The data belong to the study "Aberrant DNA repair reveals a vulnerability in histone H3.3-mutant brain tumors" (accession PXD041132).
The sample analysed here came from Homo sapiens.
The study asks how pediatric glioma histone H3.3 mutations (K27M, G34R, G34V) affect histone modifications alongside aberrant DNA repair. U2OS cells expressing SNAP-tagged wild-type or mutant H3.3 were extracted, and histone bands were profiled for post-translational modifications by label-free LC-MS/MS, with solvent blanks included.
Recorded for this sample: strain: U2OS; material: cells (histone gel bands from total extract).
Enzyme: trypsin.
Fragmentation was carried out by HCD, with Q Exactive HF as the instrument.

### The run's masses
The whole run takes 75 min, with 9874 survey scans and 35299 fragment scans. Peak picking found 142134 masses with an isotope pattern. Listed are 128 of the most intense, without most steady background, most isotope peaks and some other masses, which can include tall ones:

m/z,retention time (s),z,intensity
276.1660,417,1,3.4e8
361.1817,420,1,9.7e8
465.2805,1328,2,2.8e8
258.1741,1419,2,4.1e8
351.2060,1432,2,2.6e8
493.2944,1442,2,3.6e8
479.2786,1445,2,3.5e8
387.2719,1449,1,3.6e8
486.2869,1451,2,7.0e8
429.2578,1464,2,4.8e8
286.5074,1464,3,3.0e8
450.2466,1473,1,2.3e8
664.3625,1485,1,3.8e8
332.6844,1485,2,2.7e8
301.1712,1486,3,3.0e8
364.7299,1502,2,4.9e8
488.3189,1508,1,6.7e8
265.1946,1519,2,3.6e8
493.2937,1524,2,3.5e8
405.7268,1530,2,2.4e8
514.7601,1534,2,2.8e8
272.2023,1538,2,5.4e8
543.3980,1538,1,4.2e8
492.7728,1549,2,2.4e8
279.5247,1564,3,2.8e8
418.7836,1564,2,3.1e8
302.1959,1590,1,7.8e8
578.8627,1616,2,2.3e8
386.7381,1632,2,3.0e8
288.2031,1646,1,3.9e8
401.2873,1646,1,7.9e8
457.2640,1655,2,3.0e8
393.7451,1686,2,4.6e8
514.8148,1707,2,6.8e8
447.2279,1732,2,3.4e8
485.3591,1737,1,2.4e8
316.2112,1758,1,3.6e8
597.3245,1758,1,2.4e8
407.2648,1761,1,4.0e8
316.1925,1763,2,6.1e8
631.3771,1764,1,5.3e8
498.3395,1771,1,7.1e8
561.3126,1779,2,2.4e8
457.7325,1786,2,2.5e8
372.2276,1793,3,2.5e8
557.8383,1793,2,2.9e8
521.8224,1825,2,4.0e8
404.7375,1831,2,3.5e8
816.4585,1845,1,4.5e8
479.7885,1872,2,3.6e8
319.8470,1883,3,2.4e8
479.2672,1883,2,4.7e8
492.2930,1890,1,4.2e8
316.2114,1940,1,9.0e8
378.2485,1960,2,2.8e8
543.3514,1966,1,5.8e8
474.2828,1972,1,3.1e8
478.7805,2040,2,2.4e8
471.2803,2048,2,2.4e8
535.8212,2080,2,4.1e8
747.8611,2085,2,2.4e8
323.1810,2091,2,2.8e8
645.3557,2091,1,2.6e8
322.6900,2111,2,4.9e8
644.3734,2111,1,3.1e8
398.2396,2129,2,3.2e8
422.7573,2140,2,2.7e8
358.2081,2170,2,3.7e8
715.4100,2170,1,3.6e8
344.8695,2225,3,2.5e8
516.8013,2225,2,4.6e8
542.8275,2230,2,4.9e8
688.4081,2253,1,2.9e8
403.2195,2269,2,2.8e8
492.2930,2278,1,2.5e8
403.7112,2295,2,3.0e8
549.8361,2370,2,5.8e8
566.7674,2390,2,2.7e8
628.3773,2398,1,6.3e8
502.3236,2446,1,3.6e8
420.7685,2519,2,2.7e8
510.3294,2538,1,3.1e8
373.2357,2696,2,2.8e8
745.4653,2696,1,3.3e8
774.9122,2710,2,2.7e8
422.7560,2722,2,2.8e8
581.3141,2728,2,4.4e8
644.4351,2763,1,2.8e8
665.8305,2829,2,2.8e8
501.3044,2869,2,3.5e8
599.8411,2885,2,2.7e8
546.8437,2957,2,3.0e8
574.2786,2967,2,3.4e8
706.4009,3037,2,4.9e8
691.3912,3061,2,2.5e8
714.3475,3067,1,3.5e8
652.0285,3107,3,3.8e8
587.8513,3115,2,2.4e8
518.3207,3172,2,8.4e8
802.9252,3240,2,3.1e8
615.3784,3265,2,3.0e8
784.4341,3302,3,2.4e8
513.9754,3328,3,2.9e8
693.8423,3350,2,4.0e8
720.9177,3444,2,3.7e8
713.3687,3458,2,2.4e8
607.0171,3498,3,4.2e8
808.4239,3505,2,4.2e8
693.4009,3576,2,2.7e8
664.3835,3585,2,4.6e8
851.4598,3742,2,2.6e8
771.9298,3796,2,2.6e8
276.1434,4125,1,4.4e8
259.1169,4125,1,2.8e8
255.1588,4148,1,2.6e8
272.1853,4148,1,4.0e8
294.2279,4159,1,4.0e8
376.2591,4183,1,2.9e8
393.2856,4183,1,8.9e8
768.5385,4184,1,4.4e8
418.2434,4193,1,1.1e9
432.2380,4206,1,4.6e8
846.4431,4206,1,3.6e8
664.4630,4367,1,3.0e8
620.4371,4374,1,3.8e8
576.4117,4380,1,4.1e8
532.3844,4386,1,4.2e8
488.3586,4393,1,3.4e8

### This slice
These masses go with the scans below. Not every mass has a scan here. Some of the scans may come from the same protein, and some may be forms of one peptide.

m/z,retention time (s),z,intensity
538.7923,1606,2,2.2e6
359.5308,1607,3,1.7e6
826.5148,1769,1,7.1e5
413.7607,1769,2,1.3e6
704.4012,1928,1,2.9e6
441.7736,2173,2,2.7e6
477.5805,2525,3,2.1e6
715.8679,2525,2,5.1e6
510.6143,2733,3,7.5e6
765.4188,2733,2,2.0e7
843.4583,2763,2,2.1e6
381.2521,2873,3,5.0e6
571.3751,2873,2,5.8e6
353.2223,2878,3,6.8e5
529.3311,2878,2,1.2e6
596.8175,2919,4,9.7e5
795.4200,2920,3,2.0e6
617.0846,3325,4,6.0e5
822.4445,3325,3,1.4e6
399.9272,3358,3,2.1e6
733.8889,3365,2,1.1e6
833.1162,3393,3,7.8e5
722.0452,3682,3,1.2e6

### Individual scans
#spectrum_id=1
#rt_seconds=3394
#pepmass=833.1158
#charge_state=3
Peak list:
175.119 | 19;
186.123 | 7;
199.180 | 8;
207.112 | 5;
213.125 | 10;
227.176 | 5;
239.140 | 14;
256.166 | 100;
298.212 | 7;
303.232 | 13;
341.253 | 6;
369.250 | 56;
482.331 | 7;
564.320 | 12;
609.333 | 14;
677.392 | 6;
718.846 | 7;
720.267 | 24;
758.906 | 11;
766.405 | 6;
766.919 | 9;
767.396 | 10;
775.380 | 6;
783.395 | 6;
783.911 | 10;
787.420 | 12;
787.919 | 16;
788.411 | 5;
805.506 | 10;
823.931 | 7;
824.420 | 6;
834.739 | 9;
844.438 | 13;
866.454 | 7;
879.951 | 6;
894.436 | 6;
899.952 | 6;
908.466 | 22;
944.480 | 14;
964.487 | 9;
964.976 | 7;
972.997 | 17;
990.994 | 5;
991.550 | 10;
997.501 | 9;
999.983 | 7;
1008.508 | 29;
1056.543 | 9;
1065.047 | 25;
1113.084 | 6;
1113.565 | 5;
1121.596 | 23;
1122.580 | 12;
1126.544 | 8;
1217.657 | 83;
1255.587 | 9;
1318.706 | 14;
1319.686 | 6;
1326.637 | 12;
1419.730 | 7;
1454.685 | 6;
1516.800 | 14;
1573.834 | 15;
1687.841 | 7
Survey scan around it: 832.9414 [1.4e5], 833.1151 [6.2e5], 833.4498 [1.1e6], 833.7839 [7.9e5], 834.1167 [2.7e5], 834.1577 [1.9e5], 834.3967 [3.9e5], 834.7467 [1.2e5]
Labelled peaks: 175.119 [y1], 564.320 [y4], 677.392 [y5], 805.506 [y6], 991.550 [y8], 1217.657 [y10], 609.333 [y10(2+)], 1318.706 [y11], 1419.730 [y12], 1516.800 [y13], 758.906 [y13(2+)], 1573.834 [y14], 787.420 [y14(2+)], 1687.841 [y15], 844.438 [y15(2+)], 879.951 [y16(2+)], 908.466 [y17(2+)], 972.997 [y18(2+)], 1008.508 [y19(2+)], 1065.047 [y20(2+)], 1121.596 [y21(2+)], 256.166 [b2], 369.250 [b3], 482.331 [b4], 899.952 [y17-NH3(2+)], 964.487 [y18-NH3(2+)], 999.983 [y19-NH3(2+)], 1056.543 [y20-NH3(2+)], 1113.084 [y21-NH3(2+)], 239.140 [b2-NH3], 341.253 [a3], 199.180 [int II-CO], 227.176 [int II], 298.212 [int K[+56.0262]I], 787.919 [y14(2+) isotope]
Candidates: {"AK[+56.0262]IIAEGANGPTTPEADKIFLER": "90%"}

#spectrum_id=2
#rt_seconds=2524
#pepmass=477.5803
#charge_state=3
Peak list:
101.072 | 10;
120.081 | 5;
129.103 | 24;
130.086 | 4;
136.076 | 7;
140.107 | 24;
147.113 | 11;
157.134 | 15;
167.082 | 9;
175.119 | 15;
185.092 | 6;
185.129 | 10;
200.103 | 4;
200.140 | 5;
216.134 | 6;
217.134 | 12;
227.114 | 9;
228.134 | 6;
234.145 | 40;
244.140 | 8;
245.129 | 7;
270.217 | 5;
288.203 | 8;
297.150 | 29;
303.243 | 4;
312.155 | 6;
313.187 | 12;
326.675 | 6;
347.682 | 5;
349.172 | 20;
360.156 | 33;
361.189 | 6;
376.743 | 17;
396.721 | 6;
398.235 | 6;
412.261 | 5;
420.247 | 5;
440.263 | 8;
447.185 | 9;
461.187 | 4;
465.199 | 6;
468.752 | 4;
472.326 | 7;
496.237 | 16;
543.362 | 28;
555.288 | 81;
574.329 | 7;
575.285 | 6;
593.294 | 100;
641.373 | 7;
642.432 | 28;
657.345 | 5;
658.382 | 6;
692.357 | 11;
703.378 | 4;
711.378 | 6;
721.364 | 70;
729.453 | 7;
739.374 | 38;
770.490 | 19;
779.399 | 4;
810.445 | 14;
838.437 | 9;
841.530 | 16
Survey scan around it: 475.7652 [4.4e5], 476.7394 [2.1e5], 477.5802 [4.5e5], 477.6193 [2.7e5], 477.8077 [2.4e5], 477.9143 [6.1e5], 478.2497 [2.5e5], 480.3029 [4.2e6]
Labelled peaks: 147.113 [y1], 234.145 [y2], 349.172 [y3], 496.237 [y4], 593.294 [y5], 297.150 [y5(2+)], 692.357 [y6], 779.399 [y7], 244.140 [b2], 440.263 [b4], 555.288 [b5], 326.675 [b6(2+)], 739.374 [b7], 838.437 [b8], 129.103 [y1-H2O], 130.086 [y1-NH3], 216.134 [y2-H2O], 575.285 [y5-H2O], 227.114 [b2-NH3], 721.364 [b7-H2O], 361.189 [b7-H2O(2+)], 711.378 [a7], 810.445 [a8], 167.082 [int PS-H2O], 185.092 [int PS], 217.134 [int PF-CO], 245.129 [int PF], 312.155 [int PVD], 360.156 [int PFD], 447.185 [int PFDS], 120.081 [immonium F]
Candidates: {"SRPVDPSVPFDSK": "99%"}

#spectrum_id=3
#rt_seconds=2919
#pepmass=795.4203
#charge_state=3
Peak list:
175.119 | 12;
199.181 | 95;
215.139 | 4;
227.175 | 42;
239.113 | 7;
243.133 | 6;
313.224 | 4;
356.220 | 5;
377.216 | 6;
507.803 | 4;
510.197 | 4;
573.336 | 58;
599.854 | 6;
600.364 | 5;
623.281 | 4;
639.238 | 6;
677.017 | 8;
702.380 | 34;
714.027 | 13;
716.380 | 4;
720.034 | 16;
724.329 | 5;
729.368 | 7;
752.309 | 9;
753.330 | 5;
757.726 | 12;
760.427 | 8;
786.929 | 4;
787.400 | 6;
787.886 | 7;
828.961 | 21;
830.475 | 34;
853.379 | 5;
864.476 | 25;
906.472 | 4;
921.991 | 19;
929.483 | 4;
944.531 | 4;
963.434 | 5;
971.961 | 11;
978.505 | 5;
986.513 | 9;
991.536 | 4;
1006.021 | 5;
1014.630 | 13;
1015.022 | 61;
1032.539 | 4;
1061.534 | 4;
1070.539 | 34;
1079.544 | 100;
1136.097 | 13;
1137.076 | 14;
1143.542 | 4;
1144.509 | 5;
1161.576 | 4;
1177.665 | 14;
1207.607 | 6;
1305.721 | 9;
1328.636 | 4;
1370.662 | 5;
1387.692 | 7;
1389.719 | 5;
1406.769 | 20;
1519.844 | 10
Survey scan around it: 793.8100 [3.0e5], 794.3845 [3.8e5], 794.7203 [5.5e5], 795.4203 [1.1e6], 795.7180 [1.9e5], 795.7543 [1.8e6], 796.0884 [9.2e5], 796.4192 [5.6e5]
Labelled peaks: 175.119 [y1], 377.216 [y3], 573.336 [y5], 702.380 [y6], 830.475 [y7], 507.803 [y8(2+)], 1177.665 [y9], 1305.721 [y10], 1406.769 [y11], 1519.844 [y12], 760.427 [y12(2+)], 828.961 [y13(2+)], 864.476 [y14(2+)], 921.991 [y15(2+)], 986.513 [y16(2+)], 1015.022 [y17(2+)], 677.017 [y17(3+)], 720.034 [y18(3+)], 1136.097 [y19(2+)], 757.726 [y19(3+)], 227.175 [b2], 356.220 [b3], 978.505 [b9], 1079.544 [b10], 1207.607 [b11], 1370.662 [b12], 906.472 [b15(2+)], 1006.021 [y17-H2O(2+)], 1070.539 [y18-H2O(2+)], 1061.534 [b10-H2O], 199.181 [a2], 215.139 [int LT], 243.133 [int LE], 313.224 [int K[+56.0262]K]
Candidates: {"LLEGEDAHLTQYK[+56.0262]KEPVTTR": "90%"}

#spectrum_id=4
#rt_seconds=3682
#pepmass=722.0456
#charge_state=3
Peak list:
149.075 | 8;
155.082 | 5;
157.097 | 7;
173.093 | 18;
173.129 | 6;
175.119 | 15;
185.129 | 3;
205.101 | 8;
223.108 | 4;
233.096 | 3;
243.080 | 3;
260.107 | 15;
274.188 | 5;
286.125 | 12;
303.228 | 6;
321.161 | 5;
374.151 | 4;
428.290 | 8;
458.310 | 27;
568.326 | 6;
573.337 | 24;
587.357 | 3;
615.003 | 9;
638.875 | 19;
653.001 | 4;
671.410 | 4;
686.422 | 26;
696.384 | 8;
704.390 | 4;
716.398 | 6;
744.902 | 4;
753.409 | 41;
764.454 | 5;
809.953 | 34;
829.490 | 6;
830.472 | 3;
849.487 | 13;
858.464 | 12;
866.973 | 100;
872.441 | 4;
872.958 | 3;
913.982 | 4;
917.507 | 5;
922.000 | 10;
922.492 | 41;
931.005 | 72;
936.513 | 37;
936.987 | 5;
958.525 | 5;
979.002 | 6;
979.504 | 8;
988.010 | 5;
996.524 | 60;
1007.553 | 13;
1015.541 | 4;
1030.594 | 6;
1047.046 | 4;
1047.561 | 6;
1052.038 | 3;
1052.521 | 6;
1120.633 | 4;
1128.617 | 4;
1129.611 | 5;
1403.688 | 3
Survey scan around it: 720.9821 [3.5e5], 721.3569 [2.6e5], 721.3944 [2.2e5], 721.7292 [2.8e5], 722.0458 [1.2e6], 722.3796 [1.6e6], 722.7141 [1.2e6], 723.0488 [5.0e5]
Labelled peaks: 175.119 [y1], 274.188 [y2], 458.310 [y3], 573.337 [y4], 686.422 [y5], 849.487 [y6], 936.513 [y7], 1007.553 [y8], 1120.633 [y9], 638.875 [y10(2+)], 696.384 [y11(2+)], 753.409 [y12(2+)], 809.953 [y13(2+)], 866.973 [y14(2+)], 931.005 [y15(2+)], 996.524 [y16(2+)], 1047.046 [y17(2+)], 173.093 [b2], 744.902 [y12-NH3(2+)], 858.464 [y14-NH3(2+)], 922.000 [y15-H2O(2+)], 922.492 [y15-NH3(2+)], 988.010 [y16-NH3(2+)], 155.082 [b2-H2O], 286.125 [b3-H2O], 185.129 [int LA], 205.101 [int TM-CO], 233.096 [int TM], 260.107 [int MQ], 374.151 [int MQN]
Candidates: {"ATMQNLNDRLASYLDK[+56.0262]VR": "90%"}

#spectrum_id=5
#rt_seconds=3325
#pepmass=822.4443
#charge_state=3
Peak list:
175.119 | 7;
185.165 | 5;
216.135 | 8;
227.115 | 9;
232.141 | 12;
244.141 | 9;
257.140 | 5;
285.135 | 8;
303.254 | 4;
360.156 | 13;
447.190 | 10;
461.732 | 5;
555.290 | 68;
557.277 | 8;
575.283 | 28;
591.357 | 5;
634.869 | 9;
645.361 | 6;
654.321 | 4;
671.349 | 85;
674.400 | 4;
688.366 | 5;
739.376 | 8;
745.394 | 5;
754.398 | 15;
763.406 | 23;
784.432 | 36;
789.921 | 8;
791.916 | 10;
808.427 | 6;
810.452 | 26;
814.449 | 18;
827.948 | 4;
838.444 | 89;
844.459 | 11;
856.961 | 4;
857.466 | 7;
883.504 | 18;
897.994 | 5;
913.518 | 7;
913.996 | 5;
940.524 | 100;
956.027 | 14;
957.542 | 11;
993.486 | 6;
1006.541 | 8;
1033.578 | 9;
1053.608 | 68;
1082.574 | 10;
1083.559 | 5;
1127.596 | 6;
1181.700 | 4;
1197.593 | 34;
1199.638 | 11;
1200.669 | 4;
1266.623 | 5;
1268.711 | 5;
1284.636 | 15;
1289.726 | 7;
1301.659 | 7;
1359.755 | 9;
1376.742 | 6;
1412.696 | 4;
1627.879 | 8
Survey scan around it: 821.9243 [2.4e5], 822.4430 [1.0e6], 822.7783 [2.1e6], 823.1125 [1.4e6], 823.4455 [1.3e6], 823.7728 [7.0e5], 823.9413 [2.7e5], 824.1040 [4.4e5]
Compared with scan 2, the neutral mass is about 1034.59 Da heavier. Shared peaks include scan 2's b2, b5, b7 and b8. Shifted by that mass, divided by the ion's charge: that scan's y1 to 1181.700 (y11 here), y5 to 1627.879 (y15 here), y5(2+) to 814.449 (y15(2+) here).
Labelled peaks: 175.119 [y1], 232.141 [y2], 671.349 [y6], 784.432 [y7], 883.504 [y8], 940.524 [y9], 1053.608 [y10], 1181.700 [y11], 591.357 [y11(2+)], 634.869 [y12(2+)], 1627.879 [y15], 814.449 [y15(2+)], 956.027 [y18(2+)], 244.141 [b2], 555.290 [b5], 739.376 [b7], 838.444 [b8], 1082.574 [b10], 1197.593 [b11], 1284.636 [b12], 763.406 [b14(2+)], 791.916 [b15(2+)], 897.994 [b17(2+)], 557.277 [y5-NH3], 654.321 [y6-NH3], 227.115 [b2-NH3], 1266.623 [b12-H2O], 754.398 [b14-H2O(2+)], 810.452 [a8], 216.135 [int SK], 360.156 [int PFD], 447.190 [int PFDS], 575.283 [int PFDSK], 688.366 [int PFDSKL]
Candidates: {"SRPVDPSVPFDSKLGVIPNVEGR": "99%"}

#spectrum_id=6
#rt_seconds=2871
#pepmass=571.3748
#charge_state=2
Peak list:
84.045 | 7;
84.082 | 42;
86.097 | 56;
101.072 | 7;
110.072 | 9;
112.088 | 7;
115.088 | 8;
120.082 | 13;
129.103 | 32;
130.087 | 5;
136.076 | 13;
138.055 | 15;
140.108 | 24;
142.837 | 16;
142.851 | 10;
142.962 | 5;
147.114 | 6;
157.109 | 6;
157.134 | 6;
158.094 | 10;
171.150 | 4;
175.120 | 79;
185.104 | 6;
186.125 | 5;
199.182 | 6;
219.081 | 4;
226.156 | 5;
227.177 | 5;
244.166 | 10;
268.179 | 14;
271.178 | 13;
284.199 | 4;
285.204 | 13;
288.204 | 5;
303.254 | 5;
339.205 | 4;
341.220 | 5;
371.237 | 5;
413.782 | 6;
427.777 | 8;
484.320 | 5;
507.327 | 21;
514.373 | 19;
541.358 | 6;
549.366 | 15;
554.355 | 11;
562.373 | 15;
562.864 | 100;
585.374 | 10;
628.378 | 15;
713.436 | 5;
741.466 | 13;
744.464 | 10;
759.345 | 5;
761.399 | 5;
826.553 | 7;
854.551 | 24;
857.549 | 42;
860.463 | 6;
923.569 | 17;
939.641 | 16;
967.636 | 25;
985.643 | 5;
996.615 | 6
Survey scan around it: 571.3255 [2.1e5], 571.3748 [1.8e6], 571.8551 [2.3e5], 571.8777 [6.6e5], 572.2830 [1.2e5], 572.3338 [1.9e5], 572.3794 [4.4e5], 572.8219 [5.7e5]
Labelled peaks: 175.120 [y1], 288.204 [y2], 514.373 [y4], 744.464 [y6], 857.549 [y7], 507.327 [y8(2+)], 285.204 [b2], 628.378 [b5], 741.466 [b6], 371.237 [b6(2+)], 854.551 [b7], 427.777 [b7(2+)], 967.636 [b8], 484.320 [b8(2+)], 157.109 [y1-H2O], 158.094 [y1-NH3], 271.178 [y2-NH3], 996.615 [y8-NH3], 268.179 [b2-NH3], 826.553 [a7], 939.641 [a8], 562.373 [precursor-H2O(2+)], 562.864 [precursor-NH3(2+)], 199.182 [int LL-CO], 227.177 [int LL], 84.045 [immonium E-H2O], 84.082 [immonium K-NH3], 86.097 [immonium L/I], 112.088 [immonium R-NH3]
Candidates: {"KRLTELLLR": "99%"}

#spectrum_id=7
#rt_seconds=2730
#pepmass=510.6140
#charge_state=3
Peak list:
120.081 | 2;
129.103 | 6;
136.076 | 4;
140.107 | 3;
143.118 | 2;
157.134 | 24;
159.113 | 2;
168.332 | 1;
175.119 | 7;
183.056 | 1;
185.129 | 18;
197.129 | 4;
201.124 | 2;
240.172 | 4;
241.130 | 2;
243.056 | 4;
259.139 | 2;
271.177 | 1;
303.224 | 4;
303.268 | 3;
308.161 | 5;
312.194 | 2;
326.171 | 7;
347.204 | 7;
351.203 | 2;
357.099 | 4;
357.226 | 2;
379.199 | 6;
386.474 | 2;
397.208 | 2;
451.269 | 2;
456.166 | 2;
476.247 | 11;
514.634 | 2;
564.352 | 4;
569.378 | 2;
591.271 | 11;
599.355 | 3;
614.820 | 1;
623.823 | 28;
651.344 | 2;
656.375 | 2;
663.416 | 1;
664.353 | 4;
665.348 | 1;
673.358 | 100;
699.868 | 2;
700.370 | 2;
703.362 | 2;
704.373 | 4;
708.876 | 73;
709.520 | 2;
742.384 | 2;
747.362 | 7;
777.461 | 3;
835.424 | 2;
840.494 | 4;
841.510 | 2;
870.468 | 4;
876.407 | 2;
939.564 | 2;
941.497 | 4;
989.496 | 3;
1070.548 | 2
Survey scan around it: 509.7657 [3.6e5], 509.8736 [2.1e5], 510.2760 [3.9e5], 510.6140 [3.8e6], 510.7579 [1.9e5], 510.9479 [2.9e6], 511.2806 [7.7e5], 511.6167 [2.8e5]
Labelled peaks: 175.119 [y1], 347.204 [y3], 476.247 [y4], 591.271 [y5], 747.362 [y7], 876.407 [y8], 989.496 [y9], 623.823 [y11(2+)], 673.358 [y12(2+)], 708.876 [y13(2+)], 185.129 [b2], 271.177 [b5(2+)], 840.494 [b8], 939.564 [b9], 259.139 [y2-NH3], 614.820 [y11-H2O(2+)], 664.353 [y12-H2O(2+)], 699.868 [y13-H2O(2+)], 700.370 [y13-NH3(2+)], 157.134 [a2], 201.124 [int VT], 357.226 [int VTR]
Candidates: {"LAVTRLEGVDEATR": "99%"}

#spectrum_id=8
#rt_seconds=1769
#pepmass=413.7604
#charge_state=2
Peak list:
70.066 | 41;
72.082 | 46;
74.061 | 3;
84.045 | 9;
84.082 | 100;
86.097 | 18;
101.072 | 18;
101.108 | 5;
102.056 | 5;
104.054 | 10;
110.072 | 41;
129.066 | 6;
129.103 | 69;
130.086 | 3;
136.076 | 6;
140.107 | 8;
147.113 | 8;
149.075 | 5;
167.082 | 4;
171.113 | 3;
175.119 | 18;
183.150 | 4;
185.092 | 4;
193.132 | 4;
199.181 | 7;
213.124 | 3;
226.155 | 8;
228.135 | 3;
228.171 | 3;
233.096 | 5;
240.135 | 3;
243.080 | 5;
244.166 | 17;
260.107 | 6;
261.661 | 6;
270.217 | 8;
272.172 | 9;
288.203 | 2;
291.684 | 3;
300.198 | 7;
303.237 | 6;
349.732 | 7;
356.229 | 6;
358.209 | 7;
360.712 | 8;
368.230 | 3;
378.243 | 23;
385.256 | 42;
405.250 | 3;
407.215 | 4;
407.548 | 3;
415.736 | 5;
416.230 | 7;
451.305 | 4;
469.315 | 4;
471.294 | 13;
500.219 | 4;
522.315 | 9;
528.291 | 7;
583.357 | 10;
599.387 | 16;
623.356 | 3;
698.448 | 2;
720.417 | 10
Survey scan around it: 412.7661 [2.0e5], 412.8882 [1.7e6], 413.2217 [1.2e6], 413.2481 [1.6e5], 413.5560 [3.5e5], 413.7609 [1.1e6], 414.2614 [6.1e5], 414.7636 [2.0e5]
Labelled peaks: 147.113 [y1], 244.166 [y2], 358.209 [y3], 471.294 [y4], 599.387 [y5], 300.198 [y5(2+)], 349.732 [y6(2+)], 378.243 [y7(2+)], 129.066 [b2], 228.135 [b3], 356.229 [b4], 469.315 [b5], 583.357 [b6], 129.103 [y1-H2O], 130.086 [y1-NH3], 291.684 [y5-NH3(2+)], 451.305 [b5-H2O], 226.155 [b5-H2O(2+)], 101.072 [a2], 405.250 [precursor-NH3(2+)], 70.066 [immonium P], 72.082 [immonium V], 84.082 [immonium K-NH3], 86.097 [immonium L/I], 101.108 [immonium K]
Candidates: {"AGVKINPK": "99%"}

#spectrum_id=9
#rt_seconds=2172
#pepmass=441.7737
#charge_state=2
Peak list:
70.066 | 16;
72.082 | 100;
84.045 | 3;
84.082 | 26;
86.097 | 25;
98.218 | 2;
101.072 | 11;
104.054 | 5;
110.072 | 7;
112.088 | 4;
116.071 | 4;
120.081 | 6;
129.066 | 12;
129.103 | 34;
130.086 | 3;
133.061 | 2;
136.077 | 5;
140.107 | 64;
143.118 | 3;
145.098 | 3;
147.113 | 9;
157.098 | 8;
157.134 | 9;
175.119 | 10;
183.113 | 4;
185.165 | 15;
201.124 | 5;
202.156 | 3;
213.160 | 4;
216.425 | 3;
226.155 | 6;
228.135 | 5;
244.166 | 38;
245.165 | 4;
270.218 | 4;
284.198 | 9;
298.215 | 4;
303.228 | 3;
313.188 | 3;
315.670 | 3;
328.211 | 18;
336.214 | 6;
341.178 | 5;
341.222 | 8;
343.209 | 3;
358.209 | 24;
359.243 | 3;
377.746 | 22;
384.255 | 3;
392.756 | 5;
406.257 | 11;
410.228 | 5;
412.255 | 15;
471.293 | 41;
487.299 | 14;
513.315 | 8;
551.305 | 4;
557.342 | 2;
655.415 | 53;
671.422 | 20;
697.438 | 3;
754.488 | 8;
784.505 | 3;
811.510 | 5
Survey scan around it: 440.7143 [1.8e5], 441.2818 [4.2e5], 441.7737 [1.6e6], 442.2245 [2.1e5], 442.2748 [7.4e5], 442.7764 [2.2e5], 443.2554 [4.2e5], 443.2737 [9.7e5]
Compared with scan 8, the neutral mass is about 56.03 Da heavier. The peaks in common include scan 8's b2, b3, y1, y2, y3 and y4. Moved by the same mass, divided by the ion's charge: that scan's b4 to 412.255, y5 to 655.415, y5(2+) to 328.211, y6(2+) to 377.746, y7(2+) to 406.257.
Labelled peaks: 147.113 [y1], 244.166 [y2], 358.209 [y3], 471.293 [y4], 655.415 [y5], 328.211 [y5(2+)], 754.488 [y6], 377.746 [y6(2+)], 811.510 [y7], 406.257 [y7(2+)], 129.066 [b2], 228.135 [b3], 412.255 [b4], 129.103 [y1-H2O], 130.086 [y1-NH3], 226.155 [y2-H2O], 101.072 [a2], 157.098 [int GV], 270.218 [int K[+56.0262]I-CO], 284.198 [int VK[+56.0262]], 298.215 [int K[+56.0262]I], 341.222 [int GVK[+56.0262]], 70.066 [immonium P], 72.082 [immonium V], 84.082 [immonium K-NH3], 86.097 [immonium L/I]
Candidates: {"AGVK[+56.0262]INPK": "90%"}

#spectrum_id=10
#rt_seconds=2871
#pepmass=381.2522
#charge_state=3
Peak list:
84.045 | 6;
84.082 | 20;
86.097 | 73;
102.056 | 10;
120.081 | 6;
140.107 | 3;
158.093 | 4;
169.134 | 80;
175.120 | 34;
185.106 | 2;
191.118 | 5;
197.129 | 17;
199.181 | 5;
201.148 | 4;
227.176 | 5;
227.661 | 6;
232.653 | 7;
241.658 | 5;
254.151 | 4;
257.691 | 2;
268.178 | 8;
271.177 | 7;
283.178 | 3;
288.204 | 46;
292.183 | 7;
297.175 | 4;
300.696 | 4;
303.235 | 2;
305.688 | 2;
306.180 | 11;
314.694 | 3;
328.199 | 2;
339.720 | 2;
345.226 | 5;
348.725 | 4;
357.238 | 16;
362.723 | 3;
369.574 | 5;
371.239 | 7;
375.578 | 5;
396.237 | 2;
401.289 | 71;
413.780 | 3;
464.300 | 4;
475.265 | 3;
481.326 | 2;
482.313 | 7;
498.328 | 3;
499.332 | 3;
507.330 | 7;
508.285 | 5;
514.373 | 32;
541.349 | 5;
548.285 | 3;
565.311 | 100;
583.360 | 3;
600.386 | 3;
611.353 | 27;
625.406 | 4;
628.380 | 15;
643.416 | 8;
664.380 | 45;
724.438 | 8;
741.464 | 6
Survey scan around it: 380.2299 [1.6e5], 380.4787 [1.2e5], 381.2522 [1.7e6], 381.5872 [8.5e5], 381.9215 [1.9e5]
Same neutral mass as scan 6, at another charge and at about the same time. Recurring here: scan 6's b5, b6, b6(2+), y1, y2, y4 and y8(2+).
Labelled peaks: 175.120 [y1], 288.204 [y2], 401.289 [y3], 201.148 [y3(2+)], 514.373 [y4], 257.691 [y4(2+)], 643.416 [y5], 507.330 [y8(2+)], 499.332 [b4], 628.380 [b5], 314.694 [b5(2+)], 741.464 [b6], 371.239 [b6(2+)], 158.093 [y1-NH3], 271.177 [y2-NH3], 625.406 [y5-H2O], 498.328 [y8-H2O(2+)], 268.178 [b2-NH3], 481.326 [b4-H2O], 482.313 [b4-NH3], 241.658 [b4-NH3(2+)], 611.353 [b5-NH3], 305.688 [b5-H2O(2+)], 306.180 [b5-NH3(2+)], 724.438 [b6-NH3], 362.723 [b6-NH3(2+)], 600.386 [a5], 375.578 [precursor-NH3(3+)], 199.181 [int LL-CO], 227.176 [int LL], 84.045 [immonium E-H2O], 84.082 [immonium K-NH3], 86.097 [immonium L/I], 102.056 [immonium E]
Candidates: {"KRLTELLLR": "99%"}

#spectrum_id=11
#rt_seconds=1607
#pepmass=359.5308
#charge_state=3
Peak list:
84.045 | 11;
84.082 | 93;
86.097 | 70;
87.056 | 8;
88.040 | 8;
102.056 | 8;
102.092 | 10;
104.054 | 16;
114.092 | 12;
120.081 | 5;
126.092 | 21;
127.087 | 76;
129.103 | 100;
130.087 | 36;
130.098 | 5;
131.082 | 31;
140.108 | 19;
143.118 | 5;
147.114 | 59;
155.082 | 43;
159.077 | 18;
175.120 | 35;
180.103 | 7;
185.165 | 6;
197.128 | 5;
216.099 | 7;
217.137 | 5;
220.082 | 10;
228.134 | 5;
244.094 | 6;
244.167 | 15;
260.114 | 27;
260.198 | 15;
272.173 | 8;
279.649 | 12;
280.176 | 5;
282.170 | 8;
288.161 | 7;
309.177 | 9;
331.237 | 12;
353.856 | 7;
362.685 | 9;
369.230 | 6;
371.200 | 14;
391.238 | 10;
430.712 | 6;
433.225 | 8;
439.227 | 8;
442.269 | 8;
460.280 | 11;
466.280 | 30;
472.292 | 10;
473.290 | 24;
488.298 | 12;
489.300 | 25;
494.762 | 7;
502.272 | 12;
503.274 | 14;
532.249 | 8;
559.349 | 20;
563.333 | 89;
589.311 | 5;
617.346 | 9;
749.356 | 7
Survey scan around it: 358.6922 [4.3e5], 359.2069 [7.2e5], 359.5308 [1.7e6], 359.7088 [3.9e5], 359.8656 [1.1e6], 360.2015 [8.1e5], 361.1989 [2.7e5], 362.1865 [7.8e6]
Labelled peaks: 147.114 [y1], 260.198 [y2], 391.238 [y3], 749.356 [y6], 439.227 [y7(2+)], 503.274 [y8(2+)], 279.649 [b5(2+)], 129.103 [y1-H2O], 130.087 [y1-NH3], 502.272 [y4-NH3], 430.712 [y7-NH3(2+)], 494.762 [y8-NH3(2+)], 353.856 [precursor-NH3(3+)], 84.045 [immonium Q-NH3], 84.082 [immonium K-NH3], 86.097 [immonium L/I], 88.040 [immonium D], 104.054 [immonium M]
Candidates: {"AKKDDQMLK": "99%"}

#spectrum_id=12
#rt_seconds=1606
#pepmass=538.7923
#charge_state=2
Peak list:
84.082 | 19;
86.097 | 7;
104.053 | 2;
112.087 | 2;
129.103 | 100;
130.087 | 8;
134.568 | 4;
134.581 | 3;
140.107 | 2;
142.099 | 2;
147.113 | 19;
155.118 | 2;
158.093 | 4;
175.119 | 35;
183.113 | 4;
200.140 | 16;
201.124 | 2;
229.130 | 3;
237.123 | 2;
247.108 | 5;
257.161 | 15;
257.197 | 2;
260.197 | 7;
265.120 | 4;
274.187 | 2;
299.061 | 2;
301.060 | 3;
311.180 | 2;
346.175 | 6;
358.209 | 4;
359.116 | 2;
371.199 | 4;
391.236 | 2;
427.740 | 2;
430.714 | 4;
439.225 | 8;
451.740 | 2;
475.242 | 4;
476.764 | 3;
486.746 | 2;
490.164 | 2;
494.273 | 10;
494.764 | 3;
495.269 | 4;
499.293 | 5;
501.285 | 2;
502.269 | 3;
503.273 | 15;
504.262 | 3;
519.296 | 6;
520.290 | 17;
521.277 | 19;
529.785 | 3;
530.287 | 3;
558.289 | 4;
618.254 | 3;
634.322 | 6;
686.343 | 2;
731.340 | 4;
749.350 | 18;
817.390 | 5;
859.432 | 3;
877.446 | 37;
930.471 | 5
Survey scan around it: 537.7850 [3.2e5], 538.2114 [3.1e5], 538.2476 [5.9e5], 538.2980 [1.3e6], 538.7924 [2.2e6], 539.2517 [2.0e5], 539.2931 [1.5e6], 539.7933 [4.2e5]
The same neutral mass as scan 11, in a different charge state and at about the same time. The peaks in common include scan 11's y1, y2, y3, y6, y7(2+) and y8(2+).
Labelled peaks: 147.113 [y1], 260.197 [y2], 391.236 [y3], 519.296 [y4], 634.322 [y5], 749.350 [y6], 877.446 [y7], 439.225 [y7(2+)], 503.273 [y8(2+)], 200.140 [b2], 558.289 [b5], 686.343 [b6], 817.390 [b7], 930.471 [b8], 129.103 [y1-H2O], 130.087 [y1-NH3], 501.285 [y4-H2O], 502.269 [y4-NH3], 731.340 [y6-H2O], 859.432 [y7-H2O], 430.714 [y7-NH3(2+)], 494.273 [y8-H2O(2+)], 494.764 [y8-NH3(2+)], 183.113 [b2-NH3], 529.785 [precursor-H2O(2+)], 257.197 [int KK], 490.164 [int DDQM], 84.082 [immonium K-NH3], 86.097 [immonium L/I], 104.053 [immonium M], 530.287 [precursor-H2O(2+) isotope]
Candidates: {"AKKDDQMLK": "99%"}

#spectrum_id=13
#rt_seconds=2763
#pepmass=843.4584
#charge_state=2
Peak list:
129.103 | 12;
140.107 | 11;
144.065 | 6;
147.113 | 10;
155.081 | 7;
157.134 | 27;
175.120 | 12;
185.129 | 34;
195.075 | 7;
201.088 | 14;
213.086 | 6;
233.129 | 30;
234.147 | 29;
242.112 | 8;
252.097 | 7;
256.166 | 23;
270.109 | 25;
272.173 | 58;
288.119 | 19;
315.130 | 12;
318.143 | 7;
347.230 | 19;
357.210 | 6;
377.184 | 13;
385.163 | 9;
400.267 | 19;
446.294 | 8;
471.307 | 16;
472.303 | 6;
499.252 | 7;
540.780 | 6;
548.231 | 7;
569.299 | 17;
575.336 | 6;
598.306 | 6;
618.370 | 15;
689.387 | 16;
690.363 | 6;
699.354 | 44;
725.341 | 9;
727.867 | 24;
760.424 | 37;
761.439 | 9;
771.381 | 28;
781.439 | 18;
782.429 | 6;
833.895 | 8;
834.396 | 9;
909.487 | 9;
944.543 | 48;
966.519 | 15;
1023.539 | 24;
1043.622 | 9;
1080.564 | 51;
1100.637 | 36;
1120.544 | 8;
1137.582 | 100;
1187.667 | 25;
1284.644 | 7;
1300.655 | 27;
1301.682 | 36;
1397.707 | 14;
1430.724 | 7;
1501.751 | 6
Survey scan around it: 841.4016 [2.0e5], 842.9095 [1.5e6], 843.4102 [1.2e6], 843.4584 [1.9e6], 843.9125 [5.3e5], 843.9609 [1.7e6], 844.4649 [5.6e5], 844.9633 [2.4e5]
Labelled peaks: 147.113 [y1], 234.147 [y2], 347.230 [y3], 446.294 [y4], 575.336 [y5], 689.387 [y6], 760.424 [y7], 944.543 [y8], 1043.622 [y9], 1100.637 [y10], 1187.667 [y11], 185.129 [b2], 256.166 [b3], 499.252 [b5], 129.103 [y1-H2O], 725.341 [b8-NH3], 157.134 [a2], 315.130 [int AEN]
Candidates: {"ALAENSGVK[+56.0262]ANEVISK": "90%"}

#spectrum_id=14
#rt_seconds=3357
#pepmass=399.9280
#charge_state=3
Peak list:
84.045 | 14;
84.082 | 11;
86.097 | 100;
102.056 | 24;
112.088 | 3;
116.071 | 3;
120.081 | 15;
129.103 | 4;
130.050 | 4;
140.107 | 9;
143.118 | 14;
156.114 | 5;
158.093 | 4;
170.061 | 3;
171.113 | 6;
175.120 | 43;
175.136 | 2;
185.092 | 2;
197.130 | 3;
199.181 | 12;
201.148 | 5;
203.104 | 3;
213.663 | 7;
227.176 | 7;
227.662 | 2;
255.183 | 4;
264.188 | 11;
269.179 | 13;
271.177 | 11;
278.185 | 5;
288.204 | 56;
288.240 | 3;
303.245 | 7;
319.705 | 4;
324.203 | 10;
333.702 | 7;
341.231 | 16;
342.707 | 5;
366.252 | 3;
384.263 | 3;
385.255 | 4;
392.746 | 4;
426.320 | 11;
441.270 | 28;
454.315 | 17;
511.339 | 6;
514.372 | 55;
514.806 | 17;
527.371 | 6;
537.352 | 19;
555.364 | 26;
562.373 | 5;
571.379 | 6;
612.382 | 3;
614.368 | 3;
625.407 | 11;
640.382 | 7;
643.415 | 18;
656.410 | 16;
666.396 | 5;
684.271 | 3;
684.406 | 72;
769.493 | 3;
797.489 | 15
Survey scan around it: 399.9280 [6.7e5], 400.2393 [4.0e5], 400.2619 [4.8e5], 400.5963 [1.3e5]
Relative to scan 6, this peptide measures about 56.03 Da heavier. Recurring here: that scan's y1, y2 and y4. Shifted by that mass: that scan's b2 to 341.231, b5 to 684.406, b6 to 797.489.
Labelled peaks: 175.120 [y1], 288.204 [y2], 201.148 [y3(2+)], 514.372 [y4], 643.415 [y5], 341.231 [b2], 454.315 [b3], 227.662 [b3(2+)], 555.364 [b4], 278.185 [b4(2+)], 684.406 [b5], 342.707 [b5(2+)], 797.489 [b6], 158.093 [y1-NH3], 271.177 [y2-NH3], 384.263 [y3-NH3], 625.407 [y5-H2O], 324.203 [b2-NH3], 537.352 [b4-H2O], 269.179 [b4-H2O(2+)], 666.396 [b5-H2O], 333.702 [b5-H2O(2+)], 426.320 [a3], 527.371 [a4], 656.410 [a5], 769.493 [a6], 199.181 [int LL-CO], 227.176 [int LL], 84.045 [immonium E-H2O], 86.097 [immonium L/I], 102.056 [immonium E], 112.088 [immonium R-NH3]
Candidates: {"K[+56.0262]RLTELLLR": "75%", "[+56.0262]-KRLTELLLR": "15%"}
The fragments leave the site open.

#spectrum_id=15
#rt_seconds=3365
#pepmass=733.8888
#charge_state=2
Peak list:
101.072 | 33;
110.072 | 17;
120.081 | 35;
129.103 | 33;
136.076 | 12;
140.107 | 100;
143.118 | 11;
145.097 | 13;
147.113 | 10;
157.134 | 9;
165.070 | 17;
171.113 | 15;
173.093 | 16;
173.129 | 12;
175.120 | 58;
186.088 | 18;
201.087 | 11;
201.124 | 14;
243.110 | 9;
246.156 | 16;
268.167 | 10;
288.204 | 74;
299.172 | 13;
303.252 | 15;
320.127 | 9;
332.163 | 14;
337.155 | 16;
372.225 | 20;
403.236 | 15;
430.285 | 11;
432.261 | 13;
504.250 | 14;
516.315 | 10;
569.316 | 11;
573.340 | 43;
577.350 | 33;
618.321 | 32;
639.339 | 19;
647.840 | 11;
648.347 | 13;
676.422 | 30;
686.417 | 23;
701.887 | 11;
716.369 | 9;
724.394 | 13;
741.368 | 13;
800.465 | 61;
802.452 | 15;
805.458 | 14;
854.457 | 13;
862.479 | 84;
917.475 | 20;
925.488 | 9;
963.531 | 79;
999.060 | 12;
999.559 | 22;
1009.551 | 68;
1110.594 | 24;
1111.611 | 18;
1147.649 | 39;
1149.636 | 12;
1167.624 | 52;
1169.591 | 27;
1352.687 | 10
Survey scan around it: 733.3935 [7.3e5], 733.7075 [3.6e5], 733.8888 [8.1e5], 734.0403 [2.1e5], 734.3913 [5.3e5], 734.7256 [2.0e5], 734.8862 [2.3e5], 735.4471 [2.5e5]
Labelled peaks: 175.120 [y1], 288.204 [y2], 403.236 [y3], 516.315 [y4], 573.340 [y5], 686.417 [y6], 800.465 [y7], 963.531 [y8], 1147.649 [y9], 647.840 [y10(2+)], 173.093 [b2], 320.127 [b3], 504.250 [b4], 639.339 [y10-NH3(2+)], 145.097 [a2], 701.887 [precursor-CH4SO(2+)], 136.076 [immonium Y], 648.347 [y10(2+) isotope]
Candidates: {"TAM[+15.9949]K[+56.0262]YNLGLDLR": "90%"}

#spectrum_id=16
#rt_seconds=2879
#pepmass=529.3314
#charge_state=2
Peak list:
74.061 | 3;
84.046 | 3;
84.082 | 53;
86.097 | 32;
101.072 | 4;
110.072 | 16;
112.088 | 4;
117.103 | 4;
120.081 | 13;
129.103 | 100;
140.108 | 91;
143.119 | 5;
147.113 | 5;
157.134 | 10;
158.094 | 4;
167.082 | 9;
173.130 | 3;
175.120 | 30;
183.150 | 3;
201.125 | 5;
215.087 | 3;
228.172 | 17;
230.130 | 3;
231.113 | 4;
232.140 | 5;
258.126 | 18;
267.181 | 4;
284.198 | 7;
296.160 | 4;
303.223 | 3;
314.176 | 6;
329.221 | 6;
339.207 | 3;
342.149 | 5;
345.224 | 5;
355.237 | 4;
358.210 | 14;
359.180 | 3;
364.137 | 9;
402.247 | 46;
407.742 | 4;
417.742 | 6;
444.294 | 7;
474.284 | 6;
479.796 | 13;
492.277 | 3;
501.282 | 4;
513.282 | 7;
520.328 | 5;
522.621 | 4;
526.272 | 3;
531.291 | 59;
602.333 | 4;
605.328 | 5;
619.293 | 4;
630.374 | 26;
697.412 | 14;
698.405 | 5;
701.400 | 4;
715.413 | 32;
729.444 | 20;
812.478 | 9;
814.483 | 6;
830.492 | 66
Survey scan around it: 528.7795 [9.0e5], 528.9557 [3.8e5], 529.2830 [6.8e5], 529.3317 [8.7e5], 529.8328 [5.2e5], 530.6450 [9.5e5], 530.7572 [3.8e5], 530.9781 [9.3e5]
Labelled peaks: 175.120 [y1], 232.140 [y2], 444.294 [y4], 630.374 [y5], 729.444 [y6], 830.492 [y7], 479.796 [y8(2+)], 228.172 [b2], 329.221 [b3], 158.094 [y1-NH3], 812.478 [y7-H2O], 520.328 [precursor-H2O(2+)], 74.061 [immonium T], 84.082 [immonium K-NH3], 86.097 [immonium L/I], 112.088 [immonium R-NH3]
Candidates: {"VKTVWLVGR": "99%"}

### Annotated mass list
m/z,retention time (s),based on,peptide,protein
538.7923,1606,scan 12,AKKDDQMLK,KPNA2
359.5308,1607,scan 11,AKKDDQMLK,KPNA2
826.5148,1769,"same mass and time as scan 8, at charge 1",AGVKINPK,GLUD1 (or a close relative)
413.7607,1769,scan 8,AGVKINPK,GLUD1 (or a close relative)
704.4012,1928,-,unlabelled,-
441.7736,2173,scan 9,AGVK[+56.0262]INPK,GLUD1 (or a close relative)
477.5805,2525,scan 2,SRPVDPSVPFDSK,FDXR
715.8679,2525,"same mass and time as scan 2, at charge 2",SRPVDPSVPFDSK,FDXR
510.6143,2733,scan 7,LAVTRLEGVDEATR,FDXR
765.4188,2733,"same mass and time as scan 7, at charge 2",LAVTRLEGVDEATR,FDXR
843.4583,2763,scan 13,ALAENSGVK[+56.0262]ANEVISK,CCT8
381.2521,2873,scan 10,KRLTELLLR,FDXR
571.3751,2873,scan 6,KRLTELLLR,FDXR
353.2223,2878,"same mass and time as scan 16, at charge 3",VKTVWLVGR,FDXR
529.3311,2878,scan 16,VKTVWLVGR,FDXR
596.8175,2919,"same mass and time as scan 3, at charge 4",LLEGEDAHLTQYK[+56.0262]KEPVTTR,"KRT17 (or a close relative), a contaminant"
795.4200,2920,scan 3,LLEGEDAHLTQYK[+56.0262]KEPVTTR,"KRT17 (or a close relative), a contaminant"
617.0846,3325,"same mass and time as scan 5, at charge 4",SRPVDPSVPFDSKLGVIPNVEGR,FDXR
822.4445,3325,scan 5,SRPVDPSVPFDSKLGVIPNVEGR,FDXR
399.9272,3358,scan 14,K[+56.0262]RLTELLLR (site uncertain),FDXR
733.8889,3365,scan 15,TAM[+15.9949]K[+56.0262]YNLGLDLR,GLUD1 (or a close relative)
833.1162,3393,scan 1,AK[+56.0262]IIAEGANGPTTPEADKIFLER,GLUD1 (or a close relative)
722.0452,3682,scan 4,ATMQNLNDRLASYLDK[+56.0262]VR,"KRT17 (or a close relative), a contaminant"

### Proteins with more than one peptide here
- Scans 1, 8, 9 and 15: 3 peptides of Glutamate dehydrogenase 1, mitochondrial (GLUD1, P00367). These scans cover residues 184-191, 398-420 and 524-535 of its 558 residues. Each could also come from a close relative.
- Scans 2, 5, 6, 7, 10, 14 and 16: 5 peptides of NADPH:adrenodoxin oxidoreductase, mitochondrial (FDXR, P22570). These scans cover residues 220-228, 274-282, 328-341 and 364-386 of its 491 residues.
- Scans 3 and 4: 2 peptides of Keratin, type I cytoskeletal 17 (KRT17, Q04695), a common contaminant. These scans cover residues 86-103 and 387-406 of its 432 residues.